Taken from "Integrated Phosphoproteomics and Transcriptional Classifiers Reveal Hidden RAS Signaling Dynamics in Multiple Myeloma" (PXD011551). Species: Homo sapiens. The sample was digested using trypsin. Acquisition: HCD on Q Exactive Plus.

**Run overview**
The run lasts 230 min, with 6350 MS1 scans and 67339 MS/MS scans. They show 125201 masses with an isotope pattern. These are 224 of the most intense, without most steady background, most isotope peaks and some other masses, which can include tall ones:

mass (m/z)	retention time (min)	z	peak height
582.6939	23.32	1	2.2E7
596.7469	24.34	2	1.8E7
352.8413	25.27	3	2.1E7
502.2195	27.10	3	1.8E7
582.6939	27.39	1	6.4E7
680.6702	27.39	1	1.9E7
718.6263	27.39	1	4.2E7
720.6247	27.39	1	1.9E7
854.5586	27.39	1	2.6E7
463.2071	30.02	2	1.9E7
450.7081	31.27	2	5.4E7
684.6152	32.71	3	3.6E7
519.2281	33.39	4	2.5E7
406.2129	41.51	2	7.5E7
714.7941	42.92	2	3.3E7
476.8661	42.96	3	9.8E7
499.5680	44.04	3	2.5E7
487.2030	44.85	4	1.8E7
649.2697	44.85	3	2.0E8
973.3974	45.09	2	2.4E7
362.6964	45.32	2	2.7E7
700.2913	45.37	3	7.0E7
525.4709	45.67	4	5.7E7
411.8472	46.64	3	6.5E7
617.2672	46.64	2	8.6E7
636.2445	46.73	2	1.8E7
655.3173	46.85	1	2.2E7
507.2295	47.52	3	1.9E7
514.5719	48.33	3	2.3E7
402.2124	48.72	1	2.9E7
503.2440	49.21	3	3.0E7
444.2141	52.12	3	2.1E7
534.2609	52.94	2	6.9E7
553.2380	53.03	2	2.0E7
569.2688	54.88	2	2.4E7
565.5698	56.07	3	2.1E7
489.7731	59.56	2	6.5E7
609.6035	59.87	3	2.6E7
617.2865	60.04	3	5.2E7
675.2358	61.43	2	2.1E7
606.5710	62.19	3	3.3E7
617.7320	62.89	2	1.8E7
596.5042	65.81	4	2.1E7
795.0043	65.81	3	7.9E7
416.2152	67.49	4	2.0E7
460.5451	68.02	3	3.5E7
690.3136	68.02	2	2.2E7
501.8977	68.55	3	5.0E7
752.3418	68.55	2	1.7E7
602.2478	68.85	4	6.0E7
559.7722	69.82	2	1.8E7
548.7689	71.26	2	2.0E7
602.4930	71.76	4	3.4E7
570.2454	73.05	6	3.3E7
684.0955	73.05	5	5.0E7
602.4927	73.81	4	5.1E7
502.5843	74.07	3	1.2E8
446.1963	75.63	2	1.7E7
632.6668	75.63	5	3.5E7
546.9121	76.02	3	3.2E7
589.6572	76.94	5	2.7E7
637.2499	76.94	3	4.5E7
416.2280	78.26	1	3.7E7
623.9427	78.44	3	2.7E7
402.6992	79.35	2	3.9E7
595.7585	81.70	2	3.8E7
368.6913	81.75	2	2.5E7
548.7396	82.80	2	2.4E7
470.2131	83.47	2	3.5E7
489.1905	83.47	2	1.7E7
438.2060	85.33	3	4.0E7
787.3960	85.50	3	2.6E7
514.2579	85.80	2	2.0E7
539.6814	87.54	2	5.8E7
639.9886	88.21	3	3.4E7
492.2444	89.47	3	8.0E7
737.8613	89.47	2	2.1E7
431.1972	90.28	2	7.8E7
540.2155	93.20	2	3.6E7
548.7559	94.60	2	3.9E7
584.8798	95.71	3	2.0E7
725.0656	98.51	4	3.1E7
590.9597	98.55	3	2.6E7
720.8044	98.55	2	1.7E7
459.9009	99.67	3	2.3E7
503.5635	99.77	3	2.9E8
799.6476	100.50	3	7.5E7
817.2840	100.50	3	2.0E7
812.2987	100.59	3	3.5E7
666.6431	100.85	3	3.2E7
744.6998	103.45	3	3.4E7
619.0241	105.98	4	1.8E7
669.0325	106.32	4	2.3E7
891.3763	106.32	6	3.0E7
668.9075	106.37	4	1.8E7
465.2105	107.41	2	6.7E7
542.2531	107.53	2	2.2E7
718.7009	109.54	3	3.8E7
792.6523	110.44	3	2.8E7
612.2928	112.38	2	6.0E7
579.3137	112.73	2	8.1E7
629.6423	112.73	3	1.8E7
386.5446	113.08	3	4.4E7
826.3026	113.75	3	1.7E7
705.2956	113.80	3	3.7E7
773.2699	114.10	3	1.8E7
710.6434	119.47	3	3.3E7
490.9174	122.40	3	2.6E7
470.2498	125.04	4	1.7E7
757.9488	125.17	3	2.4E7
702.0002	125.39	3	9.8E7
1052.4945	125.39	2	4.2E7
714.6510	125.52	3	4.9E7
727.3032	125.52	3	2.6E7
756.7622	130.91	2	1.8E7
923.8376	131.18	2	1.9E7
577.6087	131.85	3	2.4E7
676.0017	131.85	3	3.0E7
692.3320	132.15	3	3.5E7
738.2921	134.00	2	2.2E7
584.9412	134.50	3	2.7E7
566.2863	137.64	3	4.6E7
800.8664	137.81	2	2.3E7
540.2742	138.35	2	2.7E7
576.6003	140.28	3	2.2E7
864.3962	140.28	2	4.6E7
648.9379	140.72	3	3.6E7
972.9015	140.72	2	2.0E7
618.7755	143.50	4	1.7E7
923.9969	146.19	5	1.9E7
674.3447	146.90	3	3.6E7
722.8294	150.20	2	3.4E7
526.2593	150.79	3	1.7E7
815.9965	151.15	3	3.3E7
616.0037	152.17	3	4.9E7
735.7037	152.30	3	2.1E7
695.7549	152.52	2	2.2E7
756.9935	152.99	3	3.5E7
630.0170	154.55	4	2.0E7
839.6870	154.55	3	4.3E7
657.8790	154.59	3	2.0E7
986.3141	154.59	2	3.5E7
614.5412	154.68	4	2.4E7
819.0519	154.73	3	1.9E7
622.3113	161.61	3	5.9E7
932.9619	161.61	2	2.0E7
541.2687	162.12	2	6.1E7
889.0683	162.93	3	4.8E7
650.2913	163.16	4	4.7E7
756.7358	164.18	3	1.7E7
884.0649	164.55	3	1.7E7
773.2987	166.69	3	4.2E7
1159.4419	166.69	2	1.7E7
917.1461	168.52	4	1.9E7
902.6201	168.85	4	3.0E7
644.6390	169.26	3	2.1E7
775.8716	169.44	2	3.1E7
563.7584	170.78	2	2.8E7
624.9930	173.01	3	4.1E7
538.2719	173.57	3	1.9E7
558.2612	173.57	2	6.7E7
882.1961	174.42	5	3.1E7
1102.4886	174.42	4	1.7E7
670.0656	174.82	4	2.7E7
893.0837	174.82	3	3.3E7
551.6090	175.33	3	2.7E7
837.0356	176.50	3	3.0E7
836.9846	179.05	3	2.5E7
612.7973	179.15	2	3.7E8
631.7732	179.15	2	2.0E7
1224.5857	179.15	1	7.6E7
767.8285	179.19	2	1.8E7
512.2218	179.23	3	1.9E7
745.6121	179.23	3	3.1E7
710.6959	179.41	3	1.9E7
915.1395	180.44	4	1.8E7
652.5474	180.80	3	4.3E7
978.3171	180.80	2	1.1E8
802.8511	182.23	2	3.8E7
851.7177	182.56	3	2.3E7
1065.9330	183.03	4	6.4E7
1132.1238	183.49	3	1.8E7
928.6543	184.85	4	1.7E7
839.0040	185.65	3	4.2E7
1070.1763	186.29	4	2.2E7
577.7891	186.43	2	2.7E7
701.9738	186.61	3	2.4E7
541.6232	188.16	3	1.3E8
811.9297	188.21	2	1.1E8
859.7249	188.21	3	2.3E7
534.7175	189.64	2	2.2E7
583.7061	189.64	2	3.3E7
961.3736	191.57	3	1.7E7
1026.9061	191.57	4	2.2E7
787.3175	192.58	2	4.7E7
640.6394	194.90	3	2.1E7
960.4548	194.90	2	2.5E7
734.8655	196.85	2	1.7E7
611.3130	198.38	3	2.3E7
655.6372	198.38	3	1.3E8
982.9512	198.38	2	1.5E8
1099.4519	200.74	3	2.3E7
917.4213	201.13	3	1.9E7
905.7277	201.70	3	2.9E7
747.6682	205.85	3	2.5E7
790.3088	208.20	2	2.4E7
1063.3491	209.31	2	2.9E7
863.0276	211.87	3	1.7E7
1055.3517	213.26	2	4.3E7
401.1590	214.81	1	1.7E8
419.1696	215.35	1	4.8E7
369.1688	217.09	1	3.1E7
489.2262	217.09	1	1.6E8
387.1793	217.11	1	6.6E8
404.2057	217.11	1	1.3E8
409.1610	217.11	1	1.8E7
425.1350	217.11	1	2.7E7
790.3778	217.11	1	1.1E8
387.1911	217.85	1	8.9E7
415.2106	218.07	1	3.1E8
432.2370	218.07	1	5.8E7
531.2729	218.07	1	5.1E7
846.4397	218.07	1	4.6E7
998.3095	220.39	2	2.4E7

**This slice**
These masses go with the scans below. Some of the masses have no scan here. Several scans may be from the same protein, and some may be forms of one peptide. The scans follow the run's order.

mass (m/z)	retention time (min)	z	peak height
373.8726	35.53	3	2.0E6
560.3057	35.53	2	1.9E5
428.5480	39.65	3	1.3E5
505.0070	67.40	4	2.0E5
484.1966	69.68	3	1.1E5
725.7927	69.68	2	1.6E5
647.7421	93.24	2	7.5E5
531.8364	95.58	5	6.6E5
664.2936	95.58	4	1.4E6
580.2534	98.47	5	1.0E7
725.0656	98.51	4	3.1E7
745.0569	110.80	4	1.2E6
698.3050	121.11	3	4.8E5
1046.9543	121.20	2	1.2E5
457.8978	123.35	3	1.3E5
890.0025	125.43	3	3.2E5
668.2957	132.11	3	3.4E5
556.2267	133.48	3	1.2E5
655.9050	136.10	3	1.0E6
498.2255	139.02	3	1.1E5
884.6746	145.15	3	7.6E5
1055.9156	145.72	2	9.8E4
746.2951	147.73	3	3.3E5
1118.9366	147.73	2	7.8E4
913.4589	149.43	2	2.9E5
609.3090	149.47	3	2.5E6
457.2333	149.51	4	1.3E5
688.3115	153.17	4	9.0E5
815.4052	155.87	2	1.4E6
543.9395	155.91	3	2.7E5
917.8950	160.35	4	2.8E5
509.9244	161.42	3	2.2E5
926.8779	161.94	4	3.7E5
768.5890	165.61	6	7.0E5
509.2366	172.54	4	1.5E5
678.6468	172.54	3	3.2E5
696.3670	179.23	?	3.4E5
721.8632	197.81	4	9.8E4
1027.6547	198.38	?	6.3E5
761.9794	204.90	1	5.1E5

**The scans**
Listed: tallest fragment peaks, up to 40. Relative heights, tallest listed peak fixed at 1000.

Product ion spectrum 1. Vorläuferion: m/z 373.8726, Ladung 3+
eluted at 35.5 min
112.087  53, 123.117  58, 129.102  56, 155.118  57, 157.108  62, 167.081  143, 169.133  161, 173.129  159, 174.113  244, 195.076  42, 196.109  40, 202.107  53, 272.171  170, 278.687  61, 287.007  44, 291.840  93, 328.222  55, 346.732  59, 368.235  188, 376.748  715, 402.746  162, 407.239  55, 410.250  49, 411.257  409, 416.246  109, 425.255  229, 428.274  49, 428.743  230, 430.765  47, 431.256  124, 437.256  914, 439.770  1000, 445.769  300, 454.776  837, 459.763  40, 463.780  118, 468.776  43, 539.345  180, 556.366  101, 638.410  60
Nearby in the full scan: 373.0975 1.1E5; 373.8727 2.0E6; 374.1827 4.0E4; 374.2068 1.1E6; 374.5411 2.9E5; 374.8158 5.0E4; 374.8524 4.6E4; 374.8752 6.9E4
Suggested sequence: LSS[Phospho]PVKRPR
Probability correct: 98%
From: DNA (cytosine-5)-methyltransferase 1 (DNMT1, P26358)
Fragment annotation:
ion	m/z
imm(R-NH3)	112.087
y1-H2O	157.108
a2	173.129
y2	272.171
y4(2+)	278.687
y5(2+)	328.222
y6-NH3(2+)	368.235
y6(2+)	376.748
y7-H3PO4(2+)	411.257
y3	428.274
y8-H3PO4(2+)	454.776
y4-NH3	539.345
y4	556.366
y5-NH3	638.410

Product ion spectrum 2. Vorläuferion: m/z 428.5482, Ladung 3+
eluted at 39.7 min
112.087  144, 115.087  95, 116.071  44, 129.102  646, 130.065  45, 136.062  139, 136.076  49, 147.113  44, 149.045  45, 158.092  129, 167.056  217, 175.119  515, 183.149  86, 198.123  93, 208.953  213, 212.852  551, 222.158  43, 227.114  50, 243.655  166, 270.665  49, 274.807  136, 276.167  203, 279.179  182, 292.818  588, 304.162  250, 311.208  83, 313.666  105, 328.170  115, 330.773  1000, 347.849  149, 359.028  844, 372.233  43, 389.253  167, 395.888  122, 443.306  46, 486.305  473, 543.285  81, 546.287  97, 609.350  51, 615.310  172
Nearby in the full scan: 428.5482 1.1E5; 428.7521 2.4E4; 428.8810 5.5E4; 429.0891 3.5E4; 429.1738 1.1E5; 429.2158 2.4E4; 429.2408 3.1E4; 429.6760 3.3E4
Suggested sequence: SRKVS[Phospho]C[Carbamidomethyl]PLTR
Probability correct: 98%
From: F-BAR domain only protein 1 (FCHO1, O14526)
Fragment annotation:
ion	m/z
imm(R-NH3)	112.087
y1-NH3	158.092
y1	175.119
b2-NH3	227.114
y4(2+)	243.655
b5-H3PO4(2+)	270.665
y2	276.167
b3	372.233
y3	389.253
parent-H3PO4(3+)	395.888
y4	486.305

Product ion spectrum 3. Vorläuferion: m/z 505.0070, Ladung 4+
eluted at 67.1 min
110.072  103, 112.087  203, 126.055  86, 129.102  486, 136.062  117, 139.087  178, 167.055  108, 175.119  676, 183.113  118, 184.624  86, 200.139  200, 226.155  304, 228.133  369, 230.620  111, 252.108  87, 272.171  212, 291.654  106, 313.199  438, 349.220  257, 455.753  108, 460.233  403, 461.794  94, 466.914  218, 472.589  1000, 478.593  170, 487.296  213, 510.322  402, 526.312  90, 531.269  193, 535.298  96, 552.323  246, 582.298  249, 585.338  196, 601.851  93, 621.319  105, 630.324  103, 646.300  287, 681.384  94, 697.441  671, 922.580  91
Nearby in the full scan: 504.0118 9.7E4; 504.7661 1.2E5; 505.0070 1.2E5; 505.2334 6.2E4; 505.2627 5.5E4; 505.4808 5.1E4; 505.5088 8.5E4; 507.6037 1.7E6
Suggested sequence: RVGM[Oxidation]ADANS[Phospho]PPKPLSKPR
Probability correct: 99%
From: DNA (cytosine-5)-methyltransferase 1 (DNMT1, P26358)
Fragment annotation:
ion	m/z
imm(R-NH3)	112.087
y1	175.119
PK internal	226.155
b4(2+)	230.620
y2	272.171
b3	313.199
y6(2+)	349.220
b4	460.233
y8(2+)	461.794
y4	487.296
y9(2+)	510.322
b5	531.269
b6-CH4SO	582.298
y11-H3PO4(2+)	601.851
b6	646.300
y6	697.441
y8	922.580

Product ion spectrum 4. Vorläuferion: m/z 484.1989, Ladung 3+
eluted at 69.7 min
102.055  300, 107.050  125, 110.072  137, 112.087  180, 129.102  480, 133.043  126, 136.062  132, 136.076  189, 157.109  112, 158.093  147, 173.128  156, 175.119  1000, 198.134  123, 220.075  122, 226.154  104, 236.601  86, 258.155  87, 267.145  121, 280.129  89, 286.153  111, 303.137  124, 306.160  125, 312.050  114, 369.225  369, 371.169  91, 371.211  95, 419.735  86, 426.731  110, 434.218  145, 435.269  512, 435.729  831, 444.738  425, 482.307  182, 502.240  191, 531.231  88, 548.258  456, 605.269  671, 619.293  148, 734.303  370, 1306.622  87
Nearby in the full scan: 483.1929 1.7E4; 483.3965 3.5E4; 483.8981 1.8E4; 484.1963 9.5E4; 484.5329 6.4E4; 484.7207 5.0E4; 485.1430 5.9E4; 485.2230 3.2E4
Suggested sequence: RTYS[Phospho]DEANQMR
Probability correct: 98%
From: Rab11 family-interacting protein 5 (RAB11FIP5, Q9BXF6)
Fragment annotation:
ion	m/z
imm(E)	102.055
imm(R-NH3)	112.087
imm(Y)	136.076
y1-H2O	157.109
y1-NH3	158.093
y1	175.119
b2	258.155
b5-H3PO4(2+)	303.137
y2	306.160
y3	434.218
y4-NH3	531.231
y4	548.258
b5-H3PO4	605.269
y5	619.293
b6-H3PO4	734.303

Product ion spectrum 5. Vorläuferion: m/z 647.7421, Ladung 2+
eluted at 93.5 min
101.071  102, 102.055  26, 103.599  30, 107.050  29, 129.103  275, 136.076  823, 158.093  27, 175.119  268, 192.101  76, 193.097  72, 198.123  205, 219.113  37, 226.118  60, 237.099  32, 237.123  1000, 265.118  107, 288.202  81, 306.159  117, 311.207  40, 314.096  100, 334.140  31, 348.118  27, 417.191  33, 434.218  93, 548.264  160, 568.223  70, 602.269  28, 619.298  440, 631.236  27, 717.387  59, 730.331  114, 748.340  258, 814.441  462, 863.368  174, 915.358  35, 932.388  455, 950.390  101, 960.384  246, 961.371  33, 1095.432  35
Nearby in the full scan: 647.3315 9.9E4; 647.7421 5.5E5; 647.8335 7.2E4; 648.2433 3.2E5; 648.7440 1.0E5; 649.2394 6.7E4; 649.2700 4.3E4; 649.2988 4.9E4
Relative to scan 4, this peptide measures about 156.11 Da lighter. Recurring here: that scan's y1, y2, y3, y4 and y5.
Suggested sequence: TYS[Phospho]DEANQMR
Probability correct: 99%
From: Rab11 family-interacting protein 5 (RAB11FIP5, Q9BXF6)
Fragment annotation:
ion	m/z
imm(Q)	101.071
imm(E)	102.055
imm(Y)	136.076
y1-NH3	158.093
y1	175.119
a2	237.123
b2	265.118
y2	306.159
b3-H3PO4	334.140
y3-NH3	417.191
y3	434.218
y4	548.264
y5-NH3	602.269
y5	619.298
y6-H2O	730.331
y6	748.340
y7	863.368
y8-H3PO4	932.388

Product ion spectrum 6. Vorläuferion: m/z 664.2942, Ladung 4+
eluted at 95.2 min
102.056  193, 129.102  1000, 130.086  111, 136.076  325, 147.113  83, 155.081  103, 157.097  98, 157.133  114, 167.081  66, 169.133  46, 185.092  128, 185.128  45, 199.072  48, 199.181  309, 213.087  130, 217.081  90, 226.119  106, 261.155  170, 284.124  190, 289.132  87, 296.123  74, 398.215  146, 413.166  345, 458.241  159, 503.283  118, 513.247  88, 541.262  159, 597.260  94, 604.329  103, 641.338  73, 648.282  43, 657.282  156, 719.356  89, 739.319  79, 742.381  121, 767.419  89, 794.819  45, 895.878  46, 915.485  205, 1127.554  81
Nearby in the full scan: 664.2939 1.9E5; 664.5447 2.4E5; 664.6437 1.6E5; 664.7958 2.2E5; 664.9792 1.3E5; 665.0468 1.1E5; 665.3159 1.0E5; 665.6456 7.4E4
Suggested sequence: LLKPGEEPSEYT[Phospho]DEEDTKDHNK
Probability correct: 70%
Other possibilities: LLKPGEEPS[Phospho]EYTDEEDTKDHNK (prob. 15%)
From: Membrane-associated progesterone receptor component 2 (PGRMC2, O15173)
Fragment annotation (first sequence):
ion	m/z
imm(E)	102.056
y1-H2O	129.102
y1-NH3	130.086
imm(Y)	136.076
y1	147.113
b3-H2O(2+)	169.133
a2	199.181
y2	261.155
PGE internal	284.124
y3	398.215
PGEE internal	413.166
y4	513.247
y5	641.338
y11-H3PO4(2+)	657.282
y6	742.381
b7	767.419

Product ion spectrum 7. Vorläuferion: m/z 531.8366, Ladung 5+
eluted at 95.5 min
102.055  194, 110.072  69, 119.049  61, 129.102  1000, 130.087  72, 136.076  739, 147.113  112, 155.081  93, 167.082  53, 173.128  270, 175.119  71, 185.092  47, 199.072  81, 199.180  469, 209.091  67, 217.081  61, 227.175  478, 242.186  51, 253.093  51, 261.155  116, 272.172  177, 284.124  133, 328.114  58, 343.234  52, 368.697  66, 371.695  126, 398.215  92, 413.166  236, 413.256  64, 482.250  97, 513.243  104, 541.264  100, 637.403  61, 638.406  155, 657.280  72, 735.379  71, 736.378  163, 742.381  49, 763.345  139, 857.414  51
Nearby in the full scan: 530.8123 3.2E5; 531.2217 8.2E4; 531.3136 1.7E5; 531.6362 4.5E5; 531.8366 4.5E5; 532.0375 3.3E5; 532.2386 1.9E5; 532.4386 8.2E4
Suggested sequence: LLKPGEEPSEYT[Phospho]DEEDTKDHNK picked at isotope +1
Probability correct: 60%
Other possibilities: LLKPGEEPS[Phospho]EYTDEEDTKDHNK picked at isotope +1 (prob. 25%); LLKPGEEPSEY[Phospho]TDEEDTKDHNK picked at isotope +1 (prob. 10%)
From: Membrane-associated progesterone receptor component 2 (PGRMC2, O15173)
Fragment annotation (first sequence):
ion	m/z
imm(E)	102.055
imm(H)	110.072
y1-H2O	129.102
y1-NH3	130.087
imm(Y)	136.076
y1	147.113
PG internal	155.081
PS-H2O internal	167.082
PS internal	185.092
SE-H2O internal	199.072
a2	199.180
SE internal	217.081
b2	227.175
LK internal	242.186
DH internal	253.093
y2	261.155
PGE internal	284.124
y6(2+)	371.695
y3	398.215
PGEE internal	413.166
y4	513.243
y11-H3PO4(2+)	657.280
y6	742.381
y7	857.414

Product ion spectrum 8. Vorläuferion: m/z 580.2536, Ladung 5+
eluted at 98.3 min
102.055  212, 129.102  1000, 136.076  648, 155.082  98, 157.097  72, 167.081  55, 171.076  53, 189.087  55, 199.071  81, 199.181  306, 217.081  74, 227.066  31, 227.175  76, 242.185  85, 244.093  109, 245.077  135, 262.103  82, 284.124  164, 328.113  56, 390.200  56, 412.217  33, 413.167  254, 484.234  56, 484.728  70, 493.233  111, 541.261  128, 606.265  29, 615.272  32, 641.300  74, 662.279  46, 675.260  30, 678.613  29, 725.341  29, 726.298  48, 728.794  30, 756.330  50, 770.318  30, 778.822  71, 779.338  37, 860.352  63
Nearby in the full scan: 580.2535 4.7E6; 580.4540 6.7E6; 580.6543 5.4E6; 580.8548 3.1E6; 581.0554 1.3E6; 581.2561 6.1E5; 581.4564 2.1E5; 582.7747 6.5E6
Suggested sequence: LLKPGEEPSEYTDEEDT[Phospho]KDHNKQD
Probability correct: 45%
Other possibilities: LLKPGEEPSEYT[Phospho]DEEDTKDHNKQD (prob. 40%)
From: Membrane-associated progesterone receptor component 2 (PGRMC2, O15173)
Fragment annotation (first sequence):
ion	m/z
imm(E)	102.055
imm(Y)	136.076
a2	199.181
b2	227.175
y2-H2O	244.093
y2-NH3	245.077
y2	262.103
PGE internal	284.124
y3	390.200
KPGE internal	412.217
PGEE internal	413.167
y8-H3PO4(2+)	484.234
y10-H3PO4(2+)	606.265
y5	641.300
y6	756.330
y13-H3PO4(2+)	778.822
y14-H3PO4(2+)	860.352

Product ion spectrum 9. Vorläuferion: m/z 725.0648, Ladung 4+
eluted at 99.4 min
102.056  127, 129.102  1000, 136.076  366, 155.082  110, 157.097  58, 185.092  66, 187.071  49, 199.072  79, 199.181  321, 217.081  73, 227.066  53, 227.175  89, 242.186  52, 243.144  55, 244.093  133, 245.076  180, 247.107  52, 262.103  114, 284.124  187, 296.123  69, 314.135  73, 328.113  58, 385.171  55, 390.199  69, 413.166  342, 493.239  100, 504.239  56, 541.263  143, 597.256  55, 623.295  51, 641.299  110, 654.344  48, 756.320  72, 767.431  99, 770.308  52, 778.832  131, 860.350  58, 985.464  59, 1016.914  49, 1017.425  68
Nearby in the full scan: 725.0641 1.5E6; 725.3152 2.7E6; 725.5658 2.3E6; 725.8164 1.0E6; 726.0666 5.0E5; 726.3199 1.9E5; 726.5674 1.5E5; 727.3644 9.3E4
Suggested sequence: LLKPGEEPSEYT[Phospho]DEEDTKDHNKQD
Probability correct: 80%
Other possibilities: LLKPGEEPS[Phospho]EYTDEEDTKDHNKQD (prob. 5%)
From: Membrane-associated progesterone receptor component 2 (PGRMC2, O15173)
Fragment annotation (first sequence):
ion	m/z
imm(E)	102.056
imm(Y)	136.076
PG internal	155.082
PS-CO internal	157.097
PS internal	185.092
GE internal	187.071
SE-H2O internal	199.072
a2	199.181
SE internal	217.081
b2	227.175
LK internal	242.186
NK internal	243.144
y2-H2O	244.093
y2-NH3	245.076
y2	262.103
PGE internal	284.124
EPS-H2O internal	296.123
EPS internal	314.135
y3	390.199
PGEE internal	413.166
y8(2+)	493.239
y4	504.239
y5-H2O	623.295
y5	641.299
y6	756.320
b7	767.431
y13-H3PO4(2+)	778.832
y14-H3PO4(2+)	860.350
y8	985.464
y17-H3PO4(2+)	1016.914

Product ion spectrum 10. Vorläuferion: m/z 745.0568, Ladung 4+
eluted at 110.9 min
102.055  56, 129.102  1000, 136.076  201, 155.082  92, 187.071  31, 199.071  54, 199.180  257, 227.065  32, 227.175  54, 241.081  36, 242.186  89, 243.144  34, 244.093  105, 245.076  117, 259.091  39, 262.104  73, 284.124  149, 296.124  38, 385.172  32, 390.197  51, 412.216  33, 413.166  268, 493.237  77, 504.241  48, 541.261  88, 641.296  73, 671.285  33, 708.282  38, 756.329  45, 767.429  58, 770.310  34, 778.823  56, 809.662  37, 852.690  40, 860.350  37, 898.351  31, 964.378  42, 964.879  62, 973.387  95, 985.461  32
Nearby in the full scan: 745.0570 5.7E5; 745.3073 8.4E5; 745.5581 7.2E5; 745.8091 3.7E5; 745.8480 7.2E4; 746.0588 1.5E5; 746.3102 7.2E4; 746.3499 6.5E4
Suggested sequence: LLKPGEEPS[Phospho]EYT[Phospho]DEEDTKDHNKQD
Probability correct: 80%
Other possibilities: LLKPGEEPSEY[Phospho]T[Phospho]DEEDTKDHNKQD (prob. 5%)
From: Membrane-associated progesterone receptor component 2 (PGRMC2, O15173)
Fragment annotation (first sequence):
ion	m/z
imm(E)	102.055
imm(Y)	136.076
a2	199.180
b2	227.175
y2-H2O	244.093
y2-NH3	245.076
y2	262.104
PGE internal	284.124
y3	390.197
KPGE internal	412.216
PGEE internal	413.166
y8(2+)	493.237
y4	504.241
y5	641.296
y11-NH3(2+)	671.285
y6	756.329
b7	767.429
y13-H3PO4(2+)	778.823
y14-H3PO4(2+)	860.350
y8	985.461

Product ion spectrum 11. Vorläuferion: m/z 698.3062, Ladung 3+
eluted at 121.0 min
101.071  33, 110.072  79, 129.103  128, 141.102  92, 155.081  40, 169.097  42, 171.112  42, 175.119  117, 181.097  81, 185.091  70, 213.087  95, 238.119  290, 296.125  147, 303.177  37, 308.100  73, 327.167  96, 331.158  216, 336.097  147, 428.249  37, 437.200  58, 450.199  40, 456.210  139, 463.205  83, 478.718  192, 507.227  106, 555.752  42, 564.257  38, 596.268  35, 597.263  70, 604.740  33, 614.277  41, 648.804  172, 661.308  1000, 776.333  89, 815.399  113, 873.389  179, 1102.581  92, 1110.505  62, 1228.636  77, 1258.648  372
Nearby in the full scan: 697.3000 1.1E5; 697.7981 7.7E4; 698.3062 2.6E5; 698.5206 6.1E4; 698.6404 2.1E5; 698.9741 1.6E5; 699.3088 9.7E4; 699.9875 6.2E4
Suggested sequence: APTQESAVTPGT[Phospho]PDPTC[Carbamidomethyl]AGR
Probability correct: 99%
From: Tumor necrosis factor receptor superfamily member 13B (TNFRSF13B, O14836)
Fragment annotation:
ion	m/z
imm(Q)	101.071
a2	141.102
PG internal	155.081
b2	169.097
AV internal	171.112
y1	175.119
PD-CO internal	185.091
PD internal	213.087
y3	303.177
PTQ internal	327.167
y6(2+)	331.158
PGT[Phospho] internal	336.097
y8(2+)	437.200
PTQE internal	456.210
y4	463.205
y9-H3PO4(2+)	478.718
y10-H3PO4(2+)	507.227
y11-H3PO4(2+)	555.752
y5	564.257
b6-H2O	596.268
y11(2+)	604.740
b6	614.277
y6	661.308
y7	776.333
y8	873.389
y11-H3PO4	1110.505

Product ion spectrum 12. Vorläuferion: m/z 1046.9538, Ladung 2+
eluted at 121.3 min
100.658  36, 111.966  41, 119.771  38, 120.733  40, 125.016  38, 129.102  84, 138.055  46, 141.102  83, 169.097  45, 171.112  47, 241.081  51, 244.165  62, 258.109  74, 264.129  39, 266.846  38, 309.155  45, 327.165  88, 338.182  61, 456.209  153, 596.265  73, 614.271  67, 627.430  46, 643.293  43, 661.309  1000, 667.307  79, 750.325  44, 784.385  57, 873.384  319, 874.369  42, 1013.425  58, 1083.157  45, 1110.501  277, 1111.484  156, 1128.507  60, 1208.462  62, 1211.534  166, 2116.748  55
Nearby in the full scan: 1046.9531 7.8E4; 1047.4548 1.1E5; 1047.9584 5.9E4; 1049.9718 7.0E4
The same neutral mass as scan 11, at another charge and at about the same time. Recurring here: that scan's b2, b6, y6 and y8.
Suggested sequence: APTQESAVTPGT[Phospho]PDPTC[Carbamidomethyl]AGR
Probability correct: 60%
Other possibilities: APTQESAVT[Phospho]PGTPDPTC[Carbamidomethyl]AGR (prob. 30%)
From: Tumor necrosis factor receptor superfamily member 13B (TNFRSF13B, O14836)
Fragment annotation (first sequence):
ion	m/z
a2	141.102
b2	169.097
AV internal	171.112
QE internal	258.109
PTQ-H2O internal	309.155
PTQ internal	327.165
PTQE internal	456.209
b6-H2O	596.265
b6	614.271
y6-H2O	643.293
y6	661.309
b7-H2O	667.307
b8	784.385
y8	873.384
y11-H3PO4	1110.501
y11	1208.462
y12-H3PO4	1211.534

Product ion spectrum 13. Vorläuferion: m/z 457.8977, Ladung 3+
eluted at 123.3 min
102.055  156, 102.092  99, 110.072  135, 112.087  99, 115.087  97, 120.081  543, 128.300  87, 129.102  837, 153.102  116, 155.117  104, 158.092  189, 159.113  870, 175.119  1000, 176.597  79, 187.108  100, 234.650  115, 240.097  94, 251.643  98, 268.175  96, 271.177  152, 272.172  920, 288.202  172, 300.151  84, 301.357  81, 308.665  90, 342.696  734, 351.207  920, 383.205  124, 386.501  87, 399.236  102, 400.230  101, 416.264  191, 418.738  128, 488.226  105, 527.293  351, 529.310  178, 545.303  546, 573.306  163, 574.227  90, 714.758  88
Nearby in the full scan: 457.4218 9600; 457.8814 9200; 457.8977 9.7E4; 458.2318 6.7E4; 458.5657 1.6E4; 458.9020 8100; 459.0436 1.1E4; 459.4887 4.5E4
Suggested sequence: KRDFS[Phospho]LEQLR
Probability correct: 99%
From: Membrane-associated progesterone receptor component 2 (PGRMC2, O15173)
Fragment annotation:
ion	m/z
imm(E)	102.055
imm(R-NH3)	112.087
imm(F)	120.081
y1-NH3	158.092
y1	175.119
b2-NH3	268.175
y2-NH3	271.177
y2	288.202
b5-H3PO4(2+)	308.665
b3-NH3	383.205
y3-NH3	399.236
b3	400.230
y3	416.264
y4-H2O	527.293
y4	545.303
y9-H3PO4(2+)	573.306

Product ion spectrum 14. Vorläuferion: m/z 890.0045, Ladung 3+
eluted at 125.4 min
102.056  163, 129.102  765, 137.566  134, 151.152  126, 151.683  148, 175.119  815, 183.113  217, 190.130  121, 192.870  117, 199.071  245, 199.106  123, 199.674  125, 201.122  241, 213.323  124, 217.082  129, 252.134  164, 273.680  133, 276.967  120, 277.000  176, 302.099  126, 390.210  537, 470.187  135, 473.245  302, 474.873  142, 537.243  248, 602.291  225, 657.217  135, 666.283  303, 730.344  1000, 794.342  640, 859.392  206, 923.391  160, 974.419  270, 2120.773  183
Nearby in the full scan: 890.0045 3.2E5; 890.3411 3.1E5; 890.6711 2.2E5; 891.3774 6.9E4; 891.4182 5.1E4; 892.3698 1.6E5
Suggested sequence: LSSNC[Carbamidomethyl]SGVEGDVT[Phospho]DEDEGAEM[Oxidation]SQR
Probability correct: 40%
Other possibilities: LSSNC[Carbamidomethyl]S[Phospho]GVEGDVTDEDEGAEM[Oxidation]SQR (prob. 20%); LSS[Phospho]NC[Carbamidomethyl]SGVEGDVTDEDEGAEM[Oxidation]SQR (prob. 20%); LS[Phospho]SNC[Carbamidomethyl]SGVEGDVTDEDEGAEM[Oxidation]SQR (prob. 5%)
From: Inactive phospholipase C-like protein 2 (PLCL2, Q9UPR0)
Fragment annotation (first sequence):
ion	m/z
imm(E)	102.056
y1	175.119
b2-H2O	183.113
b2	201.122
EGD internal	302.099
y3	390.210
y4-CH4SO	473.245
y4	537.243
y5-CH4SO	602.291
y5	666.283
y7-CH4SO	730.344
y7	794.342
y8-CH4SO	859.392
y8	923.391
y9-CH4SO	974.419

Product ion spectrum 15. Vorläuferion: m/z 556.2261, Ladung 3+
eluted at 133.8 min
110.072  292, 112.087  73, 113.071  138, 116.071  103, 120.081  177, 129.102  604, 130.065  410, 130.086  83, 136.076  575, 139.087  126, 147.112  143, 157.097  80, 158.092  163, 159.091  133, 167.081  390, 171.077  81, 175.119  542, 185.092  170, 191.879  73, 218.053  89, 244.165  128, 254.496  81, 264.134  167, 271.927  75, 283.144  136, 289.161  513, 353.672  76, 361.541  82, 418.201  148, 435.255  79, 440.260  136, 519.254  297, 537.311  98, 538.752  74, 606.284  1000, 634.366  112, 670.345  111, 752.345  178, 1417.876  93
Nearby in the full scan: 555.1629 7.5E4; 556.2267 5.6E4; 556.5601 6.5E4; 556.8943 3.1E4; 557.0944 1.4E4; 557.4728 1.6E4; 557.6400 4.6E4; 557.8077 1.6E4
Suggested sequence: SPSRS[Phospho]S[Phospho]WLSTEGGR
Probability correct: 30%
Other possibilities: SPS[Phospho]RSS[Phospho]WLSTEGGR (prob. 25%); S[Phospho]PSRSS[Phospho]WLSTEGGR (prob. 10%); SPS[Phospho]RS[Phospho]SWLSTEGGR (prob. 10%)
From: Rab11 family-interacting protein 5 (RAB11FIP5, Q9BXF6), if the peptide is right
Fragment annotation (first sequence):
ion	m/z
imm(R-NH3)	112.087
a2	157.097
y1-NH3	158.092
imm(W)	159.091
b2-H2O	167.081
y1	175.119
b2	185.092
y3	289.161
y4	418.201
y5	519.254
y6	606.284

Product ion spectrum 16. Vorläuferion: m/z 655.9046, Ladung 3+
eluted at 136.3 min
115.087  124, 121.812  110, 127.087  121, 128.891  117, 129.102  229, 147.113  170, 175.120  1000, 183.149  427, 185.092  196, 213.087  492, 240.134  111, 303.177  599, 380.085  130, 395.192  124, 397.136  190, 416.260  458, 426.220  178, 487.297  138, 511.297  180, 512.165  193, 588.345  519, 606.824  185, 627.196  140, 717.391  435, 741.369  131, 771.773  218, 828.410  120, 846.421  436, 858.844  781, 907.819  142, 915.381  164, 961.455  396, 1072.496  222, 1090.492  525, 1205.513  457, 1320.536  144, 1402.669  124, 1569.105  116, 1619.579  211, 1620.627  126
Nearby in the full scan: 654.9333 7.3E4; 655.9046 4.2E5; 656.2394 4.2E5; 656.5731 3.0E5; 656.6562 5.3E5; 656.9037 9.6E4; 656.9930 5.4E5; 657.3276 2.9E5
Suggested sequence: unassigned

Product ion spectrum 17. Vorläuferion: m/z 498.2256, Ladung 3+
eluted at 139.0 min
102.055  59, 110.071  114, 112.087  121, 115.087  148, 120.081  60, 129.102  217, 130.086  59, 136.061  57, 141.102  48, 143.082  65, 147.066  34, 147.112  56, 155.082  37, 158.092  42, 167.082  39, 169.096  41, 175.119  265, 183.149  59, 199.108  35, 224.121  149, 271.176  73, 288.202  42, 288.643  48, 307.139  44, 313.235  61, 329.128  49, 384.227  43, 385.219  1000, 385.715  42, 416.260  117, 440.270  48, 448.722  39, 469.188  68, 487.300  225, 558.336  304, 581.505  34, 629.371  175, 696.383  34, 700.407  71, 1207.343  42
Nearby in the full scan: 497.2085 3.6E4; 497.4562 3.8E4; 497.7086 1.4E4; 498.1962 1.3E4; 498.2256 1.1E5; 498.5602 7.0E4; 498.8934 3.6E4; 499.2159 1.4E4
Suggested sequence: APAC[Carbamidomethyl]S[Phospho]PEAAAAQLR
Probability correct: 99%
From: F-BAR domain only protein 1 (FCHO1, O14526)
Fragment annotation:
ion	m/z
imm(E)	102.055
imm(R-NH3)	112.087
a2	141.102
y1-NH3	158.092
b2	169.096
y1	175.119
y2-NH3	271.176
y2	288.202
PAC[Carbamidomethyl] internal	329.128
y3	416.260
b5-H3PO4	469.188
y4	487.300
y5	558.336
y6	629.371
y7	700.407

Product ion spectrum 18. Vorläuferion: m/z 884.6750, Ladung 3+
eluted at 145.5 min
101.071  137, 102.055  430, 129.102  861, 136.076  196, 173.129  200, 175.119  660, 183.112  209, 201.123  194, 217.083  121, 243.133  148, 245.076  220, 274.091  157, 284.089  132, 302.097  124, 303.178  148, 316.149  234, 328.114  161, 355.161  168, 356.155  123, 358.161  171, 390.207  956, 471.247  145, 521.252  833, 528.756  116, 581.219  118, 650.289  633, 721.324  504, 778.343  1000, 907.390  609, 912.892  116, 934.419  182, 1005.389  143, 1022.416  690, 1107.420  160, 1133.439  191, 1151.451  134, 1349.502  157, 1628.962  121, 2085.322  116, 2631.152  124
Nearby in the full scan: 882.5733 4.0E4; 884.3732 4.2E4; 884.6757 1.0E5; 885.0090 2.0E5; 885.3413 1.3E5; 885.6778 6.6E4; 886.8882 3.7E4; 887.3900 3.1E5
Suggested sequence: LSSNC[Carbamidomethyl]SGVEGDVT[Phospho]DEDEGAEMSQR
Probability correct: 75%
Other possibilities: LSSNC[Carbamidomethyl]S[Phospho]GVEGDVTDEDEGAEMSQR (prob. 10%); LSS[Phospho]NC[Carbamidomethyl]SGVEGDVTDEDEGAEMSQR (prob. 10%)
From: Inactive phospholipase C-like protein 2 (PLCL2, Q9UPR0)
Fragment annotation (first sequence):
ion	m/z
imm(Q)	101.071
imm(E)	102.055
a2	173.129
y1	175.119
b2-H2O	183.112
b2	201.123
DE-CO internal	217.083
DE internal	245.076
EGD-H2O internal	284.089
EGD internal	302.097
y2	303.178
y3	390.207
y4	521.252
y5	650.289
y6	721.324
y7	778.343
y8	907.390
y9-NH3	1005.389
y9	1022.416
y10-H2O	1133.439
y10	1151.451
y12-H3PO4	1349.502

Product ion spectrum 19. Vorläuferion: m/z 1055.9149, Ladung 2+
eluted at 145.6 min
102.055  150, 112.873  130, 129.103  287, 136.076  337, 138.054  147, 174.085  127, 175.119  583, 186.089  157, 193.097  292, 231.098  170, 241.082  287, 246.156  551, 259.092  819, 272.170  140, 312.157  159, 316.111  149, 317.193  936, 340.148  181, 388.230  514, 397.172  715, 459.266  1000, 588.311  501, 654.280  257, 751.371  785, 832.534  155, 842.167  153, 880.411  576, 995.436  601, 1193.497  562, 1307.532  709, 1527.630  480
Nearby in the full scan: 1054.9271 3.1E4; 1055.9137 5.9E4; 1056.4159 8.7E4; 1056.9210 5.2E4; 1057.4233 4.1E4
Suggested sequence: EEVGAGYNS[Phospho]EDEYEAAAAR
Probability correct: 99%
From: OTU domain-containing protein 5 (OTUD5, Q96G74)
Fragment annotation:
ion	m/z
a1	102.055
imm(Y)	136.076
y1	175.119
GAG internal	186.089
a2	231.098
b2-H2O	241.082
y2	246.156
b2	259.092
y3	317.193
b3-H2O	340.148
y4	388.230
b4-H2O	397.172
y5	459.266
y6	588.311
y12-H3PO4(2+)	654.280
y7	751.371
y8	880.411
y9	995.436
y11-H3PO4	1193.497
y12-H3PO4	1307.532
y14-H3PO4	1527.630

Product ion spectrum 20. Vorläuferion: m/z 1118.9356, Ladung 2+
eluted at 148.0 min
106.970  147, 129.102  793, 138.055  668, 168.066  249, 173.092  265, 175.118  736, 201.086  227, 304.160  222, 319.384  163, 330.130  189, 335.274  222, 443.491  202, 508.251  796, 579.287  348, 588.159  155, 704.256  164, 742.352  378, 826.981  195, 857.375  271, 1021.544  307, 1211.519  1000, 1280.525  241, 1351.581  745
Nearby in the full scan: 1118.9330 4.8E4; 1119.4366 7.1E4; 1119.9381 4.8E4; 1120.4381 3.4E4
Suggested sequence: AEENTDQAS[Phospho]PQEDYAGFER
Probability correct: 99%
From: Midasin (MDN1, Q9NU22)
Fragment annotation:
ion	m/z
a2	173.092
y1	175.118
b2	201.086
y2	304.160
b3	330.130
y4	508.251
y5	579.287
y6	742.352
y7	857.375
y10	1211.519
y12-H3PO4	1351.581

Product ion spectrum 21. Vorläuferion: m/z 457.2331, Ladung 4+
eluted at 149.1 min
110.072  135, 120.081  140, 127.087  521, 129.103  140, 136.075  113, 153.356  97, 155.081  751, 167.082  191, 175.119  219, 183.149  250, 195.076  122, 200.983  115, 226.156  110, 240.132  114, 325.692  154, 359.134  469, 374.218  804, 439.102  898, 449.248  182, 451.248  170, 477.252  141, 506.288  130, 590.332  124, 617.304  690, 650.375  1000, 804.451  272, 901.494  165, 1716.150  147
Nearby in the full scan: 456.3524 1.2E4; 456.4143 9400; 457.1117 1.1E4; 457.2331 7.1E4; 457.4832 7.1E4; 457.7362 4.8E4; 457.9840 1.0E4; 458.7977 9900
Suggested sequence: AS[Phospho]PPPQGPLPGPPGALHR
Probability correct: 90%
From: OTU domain-containing protein 5 (OTUD5, Q96G74)
Fragment annotation:
ion	m/z
imm(H)	110.072
GP-CO internal	127.087
GP internal	155.081
y1	175.119
y6(2+)	325.692
y7(2+)	374.218
y9(2+)	451.248
PPQGPL internal	590.332
b7-H3PO4	617.304
y6	650.375
y8	804.451
y9	901.494

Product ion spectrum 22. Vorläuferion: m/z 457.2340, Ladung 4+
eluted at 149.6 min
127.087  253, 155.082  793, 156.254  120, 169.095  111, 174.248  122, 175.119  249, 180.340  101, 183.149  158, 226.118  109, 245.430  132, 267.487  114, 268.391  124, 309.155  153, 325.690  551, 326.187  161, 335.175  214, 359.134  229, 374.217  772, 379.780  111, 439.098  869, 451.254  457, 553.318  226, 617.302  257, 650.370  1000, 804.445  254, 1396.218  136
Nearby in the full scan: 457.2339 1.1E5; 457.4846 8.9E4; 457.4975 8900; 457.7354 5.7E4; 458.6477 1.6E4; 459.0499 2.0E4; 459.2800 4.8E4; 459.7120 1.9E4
The same precursor as scan 21 and at about the same time. Recurring here: scan 21's y1, y6, y6(2+), y7(2+), y8 and y9(2+).
Suggested sequence: AS[Phospho]PPPQGPLPGPPGALHR
Probability correct: 90%
From: OTU domain-containing protein 5 (OTUD5, Q96G74)
Fragment annotation:
ion	m/z
GP-CO internal	127.087
GP internal	155.082
y1	175.119
PQ internal	226.118
GPPG internal	309.155
y6(2+)	325.690
b4-H3PO4	335.175
y7(2+)	374.217
y9(2+)	451.254
y5	553.318
b7-H3PO4	617.302
y6	650.370
y8	804.445

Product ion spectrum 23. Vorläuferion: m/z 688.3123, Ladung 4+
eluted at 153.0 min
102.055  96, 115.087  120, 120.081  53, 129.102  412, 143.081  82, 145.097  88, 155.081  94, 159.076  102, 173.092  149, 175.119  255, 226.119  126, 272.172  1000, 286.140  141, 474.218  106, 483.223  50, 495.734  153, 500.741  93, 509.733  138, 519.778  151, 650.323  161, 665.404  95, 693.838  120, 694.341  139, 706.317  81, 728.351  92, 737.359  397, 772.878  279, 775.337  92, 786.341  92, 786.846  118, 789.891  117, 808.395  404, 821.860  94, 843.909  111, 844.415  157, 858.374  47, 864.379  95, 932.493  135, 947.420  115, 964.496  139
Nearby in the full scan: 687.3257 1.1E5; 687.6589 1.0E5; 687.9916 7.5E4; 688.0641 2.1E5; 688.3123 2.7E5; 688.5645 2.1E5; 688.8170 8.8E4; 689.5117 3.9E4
Suggested sequence: KASATC[Carbamidomethyl]SSATAAASSGLEEWTSRS[Phospho]PR picked at isotope +1
Probability correct: 80%
From: OTU domain-containing protein 5 (OTUD5, Q96G74), if the peptide is right
Fragment annotation:
ion	m/z
imm(E)	102.055
AA-CO internal	115.087
AA internal	143.081
AT-CO internal	145.097
AT-H2O internal	155.081
AS internal	159.076
AT internal	173.092
y1	175.119
y2	272.172
b10-H2O(2+)	474.218
b10(2+)	483.223
b11-H2O(2+)	509.733
y11-H3PO4(2+)	650.323
y12-H3PO4(2+)	693.838
y12-H3PO4(2+)+i	694.341
b7	706.317
y13-H3PO4(2+)	737.359
y14-H3PO4(2+)	772.878
b8-H2O	775.337
y13(2+)	786.341
y13(2+)+i	786.846
y15-H3PO4(2+)	808.395
y14(2+)	821.860
y16-H3PO4(2+)	843.909
y16-H3PO4(2+)+i	844.415
b9	864.379
b10-H2O	947.420

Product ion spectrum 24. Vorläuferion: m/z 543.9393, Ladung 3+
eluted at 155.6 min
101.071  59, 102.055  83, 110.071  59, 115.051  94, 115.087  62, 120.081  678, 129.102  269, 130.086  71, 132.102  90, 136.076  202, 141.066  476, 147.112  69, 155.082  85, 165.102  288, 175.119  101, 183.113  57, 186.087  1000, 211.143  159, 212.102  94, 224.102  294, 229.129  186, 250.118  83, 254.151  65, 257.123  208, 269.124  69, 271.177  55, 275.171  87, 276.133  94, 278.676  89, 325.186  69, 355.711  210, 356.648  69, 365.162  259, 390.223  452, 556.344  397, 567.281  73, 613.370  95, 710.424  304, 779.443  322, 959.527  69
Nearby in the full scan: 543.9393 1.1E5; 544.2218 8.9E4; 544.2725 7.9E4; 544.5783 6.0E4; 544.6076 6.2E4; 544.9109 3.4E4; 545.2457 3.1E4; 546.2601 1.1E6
Suggested sequence: GGAAGGALPTS[Phospho]PGPALGAK
Probability correct: 98%
From: Inactive phospholipase C-like protein 2 (PLCL2, Q9UPR0)
Fragment annotation:
ion	m/z
b2	115.051
y1-H2O	129.102
y1-NH3	130.086
y1	147.112
PG internal	155.082
b3	186.087
LP internal	211.143
a4	229.129
b4	257.123
y3	275.171
y6(2+)	278.676
y8(2+)	355.711
y9-H3PO4(2+)	390.223
y6	556.344
y7	613.370
y8	710.424
y9-H3PO4	779.443

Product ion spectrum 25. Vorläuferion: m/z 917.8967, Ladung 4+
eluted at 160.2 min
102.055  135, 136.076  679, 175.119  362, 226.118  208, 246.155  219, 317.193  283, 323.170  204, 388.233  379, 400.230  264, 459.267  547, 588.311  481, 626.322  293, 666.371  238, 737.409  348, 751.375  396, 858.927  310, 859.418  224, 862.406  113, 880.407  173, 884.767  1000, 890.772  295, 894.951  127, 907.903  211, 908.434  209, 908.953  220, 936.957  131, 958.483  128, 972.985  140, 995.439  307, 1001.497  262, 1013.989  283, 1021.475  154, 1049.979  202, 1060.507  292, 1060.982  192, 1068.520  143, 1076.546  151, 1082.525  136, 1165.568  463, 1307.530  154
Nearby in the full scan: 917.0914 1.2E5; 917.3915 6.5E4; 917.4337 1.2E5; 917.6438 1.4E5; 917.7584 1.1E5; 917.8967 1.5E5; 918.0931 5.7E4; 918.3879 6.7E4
Suggested sequence: RQAPGVGAVGGGS[Phospho]PEREEVGAGYNS[Phospho]EDEYEAAAAR picked at isotope +2
Probability correct: 95%
From: OTU domain-containing protein 5 (OTUD5, Q96G74)
Fragment annotation:
ion	m/z
imm(E)	102.055
imm(Y)	136.076
y1	175.119
APG internal	226.118
y2	246.155
y3	317.193
y4	388.233
y5	459.267
y6	588.311
b7	666.371
b8	737.409
y7	751.375
b18-H3PO4(2+)	858.927
y8-H2O	862.406
y8	880.407
b18(2+)	907.903
b20-H3PO4(2+)	936.957
y9	995.439
b21(2+)	1021.475
b22(2+)	1049.979
b13-H3PO4	1076.546
b23-H3PO4(2+)	1082.525
y12-H3PO4	1307.530

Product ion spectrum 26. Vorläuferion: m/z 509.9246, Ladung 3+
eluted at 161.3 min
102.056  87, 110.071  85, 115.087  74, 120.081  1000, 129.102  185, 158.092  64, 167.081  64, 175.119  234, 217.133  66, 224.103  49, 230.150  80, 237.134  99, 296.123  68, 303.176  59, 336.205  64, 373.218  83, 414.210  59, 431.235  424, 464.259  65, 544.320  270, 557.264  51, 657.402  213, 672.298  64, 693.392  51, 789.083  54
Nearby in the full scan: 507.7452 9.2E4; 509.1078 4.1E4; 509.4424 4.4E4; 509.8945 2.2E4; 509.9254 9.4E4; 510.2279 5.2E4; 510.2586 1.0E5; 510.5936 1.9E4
Suggested sequence: TKST[Phospho]PFELIQQR
Probability correct: 65%
Other possibilities: TKS[Phospho]TPFELIQQR (prob. 30%)
From: Tyrosine-protein phosphatase non-receptor type 22 (PTPN22, Q9Y2R2)
Fragment annotation (first sequence):
ion	m/z
imm(E)	102.056
imm(F)	120.081
y1-NH3	158.092
y1	175.119
b2	230.150
y2	303.176
y3-NH3	414.210
y3	431.235
y4	544.320
y5	657.402

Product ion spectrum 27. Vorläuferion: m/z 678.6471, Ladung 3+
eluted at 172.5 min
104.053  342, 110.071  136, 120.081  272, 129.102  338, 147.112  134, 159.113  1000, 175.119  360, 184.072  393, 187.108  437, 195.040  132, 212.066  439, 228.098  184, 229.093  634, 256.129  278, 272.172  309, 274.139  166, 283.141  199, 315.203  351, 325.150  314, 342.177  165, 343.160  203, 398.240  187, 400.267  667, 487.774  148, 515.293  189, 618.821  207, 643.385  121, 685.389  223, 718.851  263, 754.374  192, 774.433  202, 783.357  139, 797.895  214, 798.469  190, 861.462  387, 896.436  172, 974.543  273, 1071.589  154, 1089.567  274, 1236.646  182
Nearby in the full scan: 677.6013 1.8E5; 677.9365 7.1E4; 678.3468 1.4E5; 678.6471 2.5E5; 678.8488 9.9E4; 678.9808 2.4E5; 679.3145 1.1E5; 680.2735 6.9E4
Suggested sequence: NNLSAS[Phospho]MFDLSMKDKPR
Probability correct: 99%
From: Rab11 family-interacting protein 5 (RAB11FIP5, Q9BXF6)
Fragment annotation:
ion	m/z
imm(M)	104.053
imm(F)	120.081
y1	175.119
b2-NH3	212.066
b2	229.093
y2	272.172
b3-NH3	325.150
b3	342.177
y3	400.267
y8(2+)	487.774
y4	515.293
y10(2+)	618.821
y5	643.385
y12-H3PO4(2+)	718.851
y13-H3PO4(2+)	754.374
y6	774.433
y14-H3PO4(2+)	797.895
y7	861.462
y8	974.543
y9	1089.567
y10	1236.646

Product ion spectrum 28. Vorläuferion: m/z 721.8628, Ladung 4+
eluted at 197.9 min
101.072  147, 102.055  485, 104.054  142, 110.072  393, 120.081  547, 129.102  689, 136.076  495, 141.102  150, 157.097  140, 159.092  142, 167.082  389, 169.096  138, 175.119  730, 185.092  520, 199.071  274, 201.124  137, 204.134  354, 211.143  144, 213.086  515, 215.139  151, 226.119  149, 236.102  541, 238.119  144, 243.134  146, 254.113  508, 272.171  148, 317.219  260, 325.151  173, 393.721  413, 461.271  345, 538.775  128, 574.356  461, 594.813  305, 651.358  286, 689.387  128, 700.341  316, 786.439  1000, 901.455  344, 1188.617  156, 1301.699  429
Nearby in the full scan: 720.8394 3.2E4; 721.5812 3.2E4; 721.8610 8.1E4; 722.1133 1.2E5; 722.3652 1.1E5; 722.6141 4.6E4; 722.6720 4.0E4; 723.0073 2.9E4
Suggested sequence: KKYDLESAS[Phospho]AILPSSAIEDPDLGSLGK
Probability correct: 45%
Other possibilities: KKYDLES[Phospho]ASAILPSSAIEDPDLGSLGK (prob. 45%)
From: Rab11 family-interacting protein 5 (RAB11FIP5, Q9BXF6)
Fragment annotation (first sequence):
ion	m/z
imm(E)	102.055
b2(2+)	129.102
imm(Y)	136.076
PS-CO internal	157.097
PS-H2O internal	167.082
PS internal	185.092
SL internal	201.124
y2	204.134
LP internal	211.143
DP internal	213.086
LE-CO internal	215.139
LE internal	243.134
y3	317.219
y8(2+)	393.721
y5	461.271
y6	574.356
b11-H3PO4(2+)	594.813
b12-H3PO4(2+)	651.358
y7	689.387
b12(2+)	700.341
y8	786.439
y9	901.455
b11-H3PO4	1188.617
b12-H3PO4	1301.699

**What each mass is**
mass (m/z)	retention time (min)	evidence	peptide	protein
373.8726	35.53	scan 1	LSS[Phospho]PVKRPR	DNMT1
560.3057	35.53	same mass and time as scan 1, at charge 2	LSS[Phospho]PVKRPR	DNMT1
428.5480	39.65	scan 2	SRKVS[Phospho]C[Carbamidomethyl]PLTR	FCHO1
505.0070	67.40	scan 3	RVGM[Oxidation]ADANS[Phospho]PPKPLSKPR	DNMT1
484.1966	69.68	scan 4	RTYS[Phospho]DEANQMR	RAB11FIP5
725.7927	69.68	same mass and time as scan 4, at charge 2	RTYS[Phospho]DEANQMR	RAB11FIP5
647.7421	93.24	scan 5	TYS[Phospho]DEANQMR	RAB11FIP5
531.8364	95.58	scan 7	LLKPGEEPSEYT[Phospho]DEEDTKDHNK picked at isotope +1 (site uncertain)	PGRMC2
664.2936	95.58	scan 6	LLKPGEEPSEYT[Phospho]DEEDTKDHNK (site uncertain)	PGRMC2
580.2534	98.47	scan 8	LLKPGEEPSEYTDEEDT[Phospho]KDHNKQD (site uncertain)	PGRMC2
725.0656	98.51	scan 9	LLKPGEEPSEYT[Phospho]DEEDTKDHNKQD (site uncertain)	PGRMC2
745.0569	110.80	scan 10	LLKPGEEPS[Phospho]EYT[Phospho]DEEDTKDHNKQD (site uncertain)	PGRMC2
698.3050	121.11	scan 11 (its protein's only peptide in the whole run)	APTQESAVTPGT[Phospho]PDPTC[Carbamidomethyl]AGR	TNFRSF13B (rests on one peptide)
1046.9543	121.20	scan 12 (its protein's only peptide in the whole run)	APTQESAVTPGT[Phospho]PDPTC[Carbamidomethyl]AGR (site uncertain)	TNFRSF13B (rests on one peptide)
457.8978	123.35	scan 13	KRDFS[Phospho]LEQLR	PGRMC2
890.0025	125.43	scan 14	LSSNC[Carbamidomethyl]SGVEGDVT[Phospho]DEDEGAEM[Oxidation]SQR (site uncertain)	PLCL2
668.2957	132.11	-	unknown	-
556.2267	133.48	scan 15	SPSRS[Phospho]S[Phospho]WLSTEGGR (only a guess)	RAB11FIP5, if the peptide is right
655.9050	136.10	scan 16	unknown	-
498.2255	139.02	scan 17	APAC[Carbamidomethyl]S[Phospho]PEAAAAQLR	FCHO1
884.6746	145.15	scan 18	LSSNC[Carbamidomethyl]SGVEGDVT[Phospho]DEDEGAEMSQR (site uncertain)	PLCL2
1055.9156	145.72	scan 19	EEVGAGYNS[Phospho]EDEYEAAAAR	OTUD5
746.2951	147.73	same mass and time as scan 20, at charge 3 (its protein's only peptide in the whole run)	AEENTDQAS[Phospho]PQEDYAGFER	MDN1 (rests on one peptide)
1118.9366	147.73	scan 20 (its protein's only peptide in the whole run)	AEENTDQAS[Phospho]PQEDYAGFER	MDN1 (rests on one peptide)
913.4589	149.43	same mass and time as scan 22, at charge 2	AS[Phospho]PPPQGPLPGPPGALHR	OTUD5
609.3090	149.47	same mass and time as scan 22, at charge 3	AS[Phospho]PPPQGPLPGPPGALHR	OTUD5
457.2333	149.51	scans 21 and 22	AS[Phospho]PPPQGPLPGPPGALHR	OTUD5
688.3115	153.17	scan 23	KASATC[Carbamidomethyl]SSATAAASSGLEEWTSRS[Phospho]PR picked at isotope +1 (uncertain)	OTUD5, if the peptide is right
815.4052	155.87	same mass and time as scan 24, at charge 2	GGAAGGALPTS[Phospho]PGPALGAK	PLCL2
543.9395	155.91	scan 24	GGAAGGALPTS[Phospho]PGPALGAK	PLCL2
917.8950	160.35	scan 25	RQAPGVGAVGGGS[Phospho]PEREEVGAGYNS[Phospho]EDEYEAAAAR picked at isotope +2	OTUD5
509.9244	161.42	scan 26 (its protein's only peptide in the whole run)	TKST[Phospho]PFELIQQR (site uncertain)	PTPN22 (rests on one peptide)
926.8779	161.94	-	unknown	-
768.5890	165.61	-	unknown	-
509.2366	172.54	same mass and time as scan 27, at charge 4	NNLSAS[Phospho]MFDLSMKDKPR	RAB11FIP5
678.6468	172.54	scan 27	NNLSAS[Phospho]MFDLSMKDKPR	RAB11FIP5
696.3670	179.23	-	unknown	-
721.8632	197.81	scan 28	KKYDLESAS[Phospho]AILPSSAIEDPDLGSLGK (site uncertain)	RAB11FIP5
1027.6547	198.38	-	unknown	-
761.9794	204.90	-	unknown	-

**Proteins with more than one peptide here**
- Scans 1 and 3: 2 peptides of DNA (cytosine-5)-methyltransferase 1 (DNMT1, P26358). These scans cover residues 119-136 and 952-960 of its 1616 residues.
- Scans 2 and 17: 2 peptides of F-BAR domain only protein 1 (FCHO1, O14526). These scans cover residues 368-381 and 566-575 of its 889 residues.
- Scans 4, 5, 27 and 28: 4 peptides of Rab11 family-interacting protein 5 (RAB11FIP5, Q9BXF6). These scans cover residues 171-187, 201-227 and 304-314 of its 653 residues. Scan 15 may belong here too.
- Scans 6, 7, 8, 9, 10 and 13: 3 peptides of Membrane-associated progesterone receptor component 2 (PGRMC2, O15173). These scans cover residues 100-109 and 200-223 of its 223 residues.
- Scans 14, 18 and 24: 2 peptides of Inactive phospholipase C-like protein 2 (PLCL2, Q9UPR0). These scans cover residues 7-25 and 572-595 of its 1127 residues.
- Scans 19, 21, 22 and 25: 3 peptides of OTU domain-containing protein 5 (OTUD5, Q96G74). These scans cover residues 63-80 and 153-187 of its 571 residues. Scan 23 may belong here too.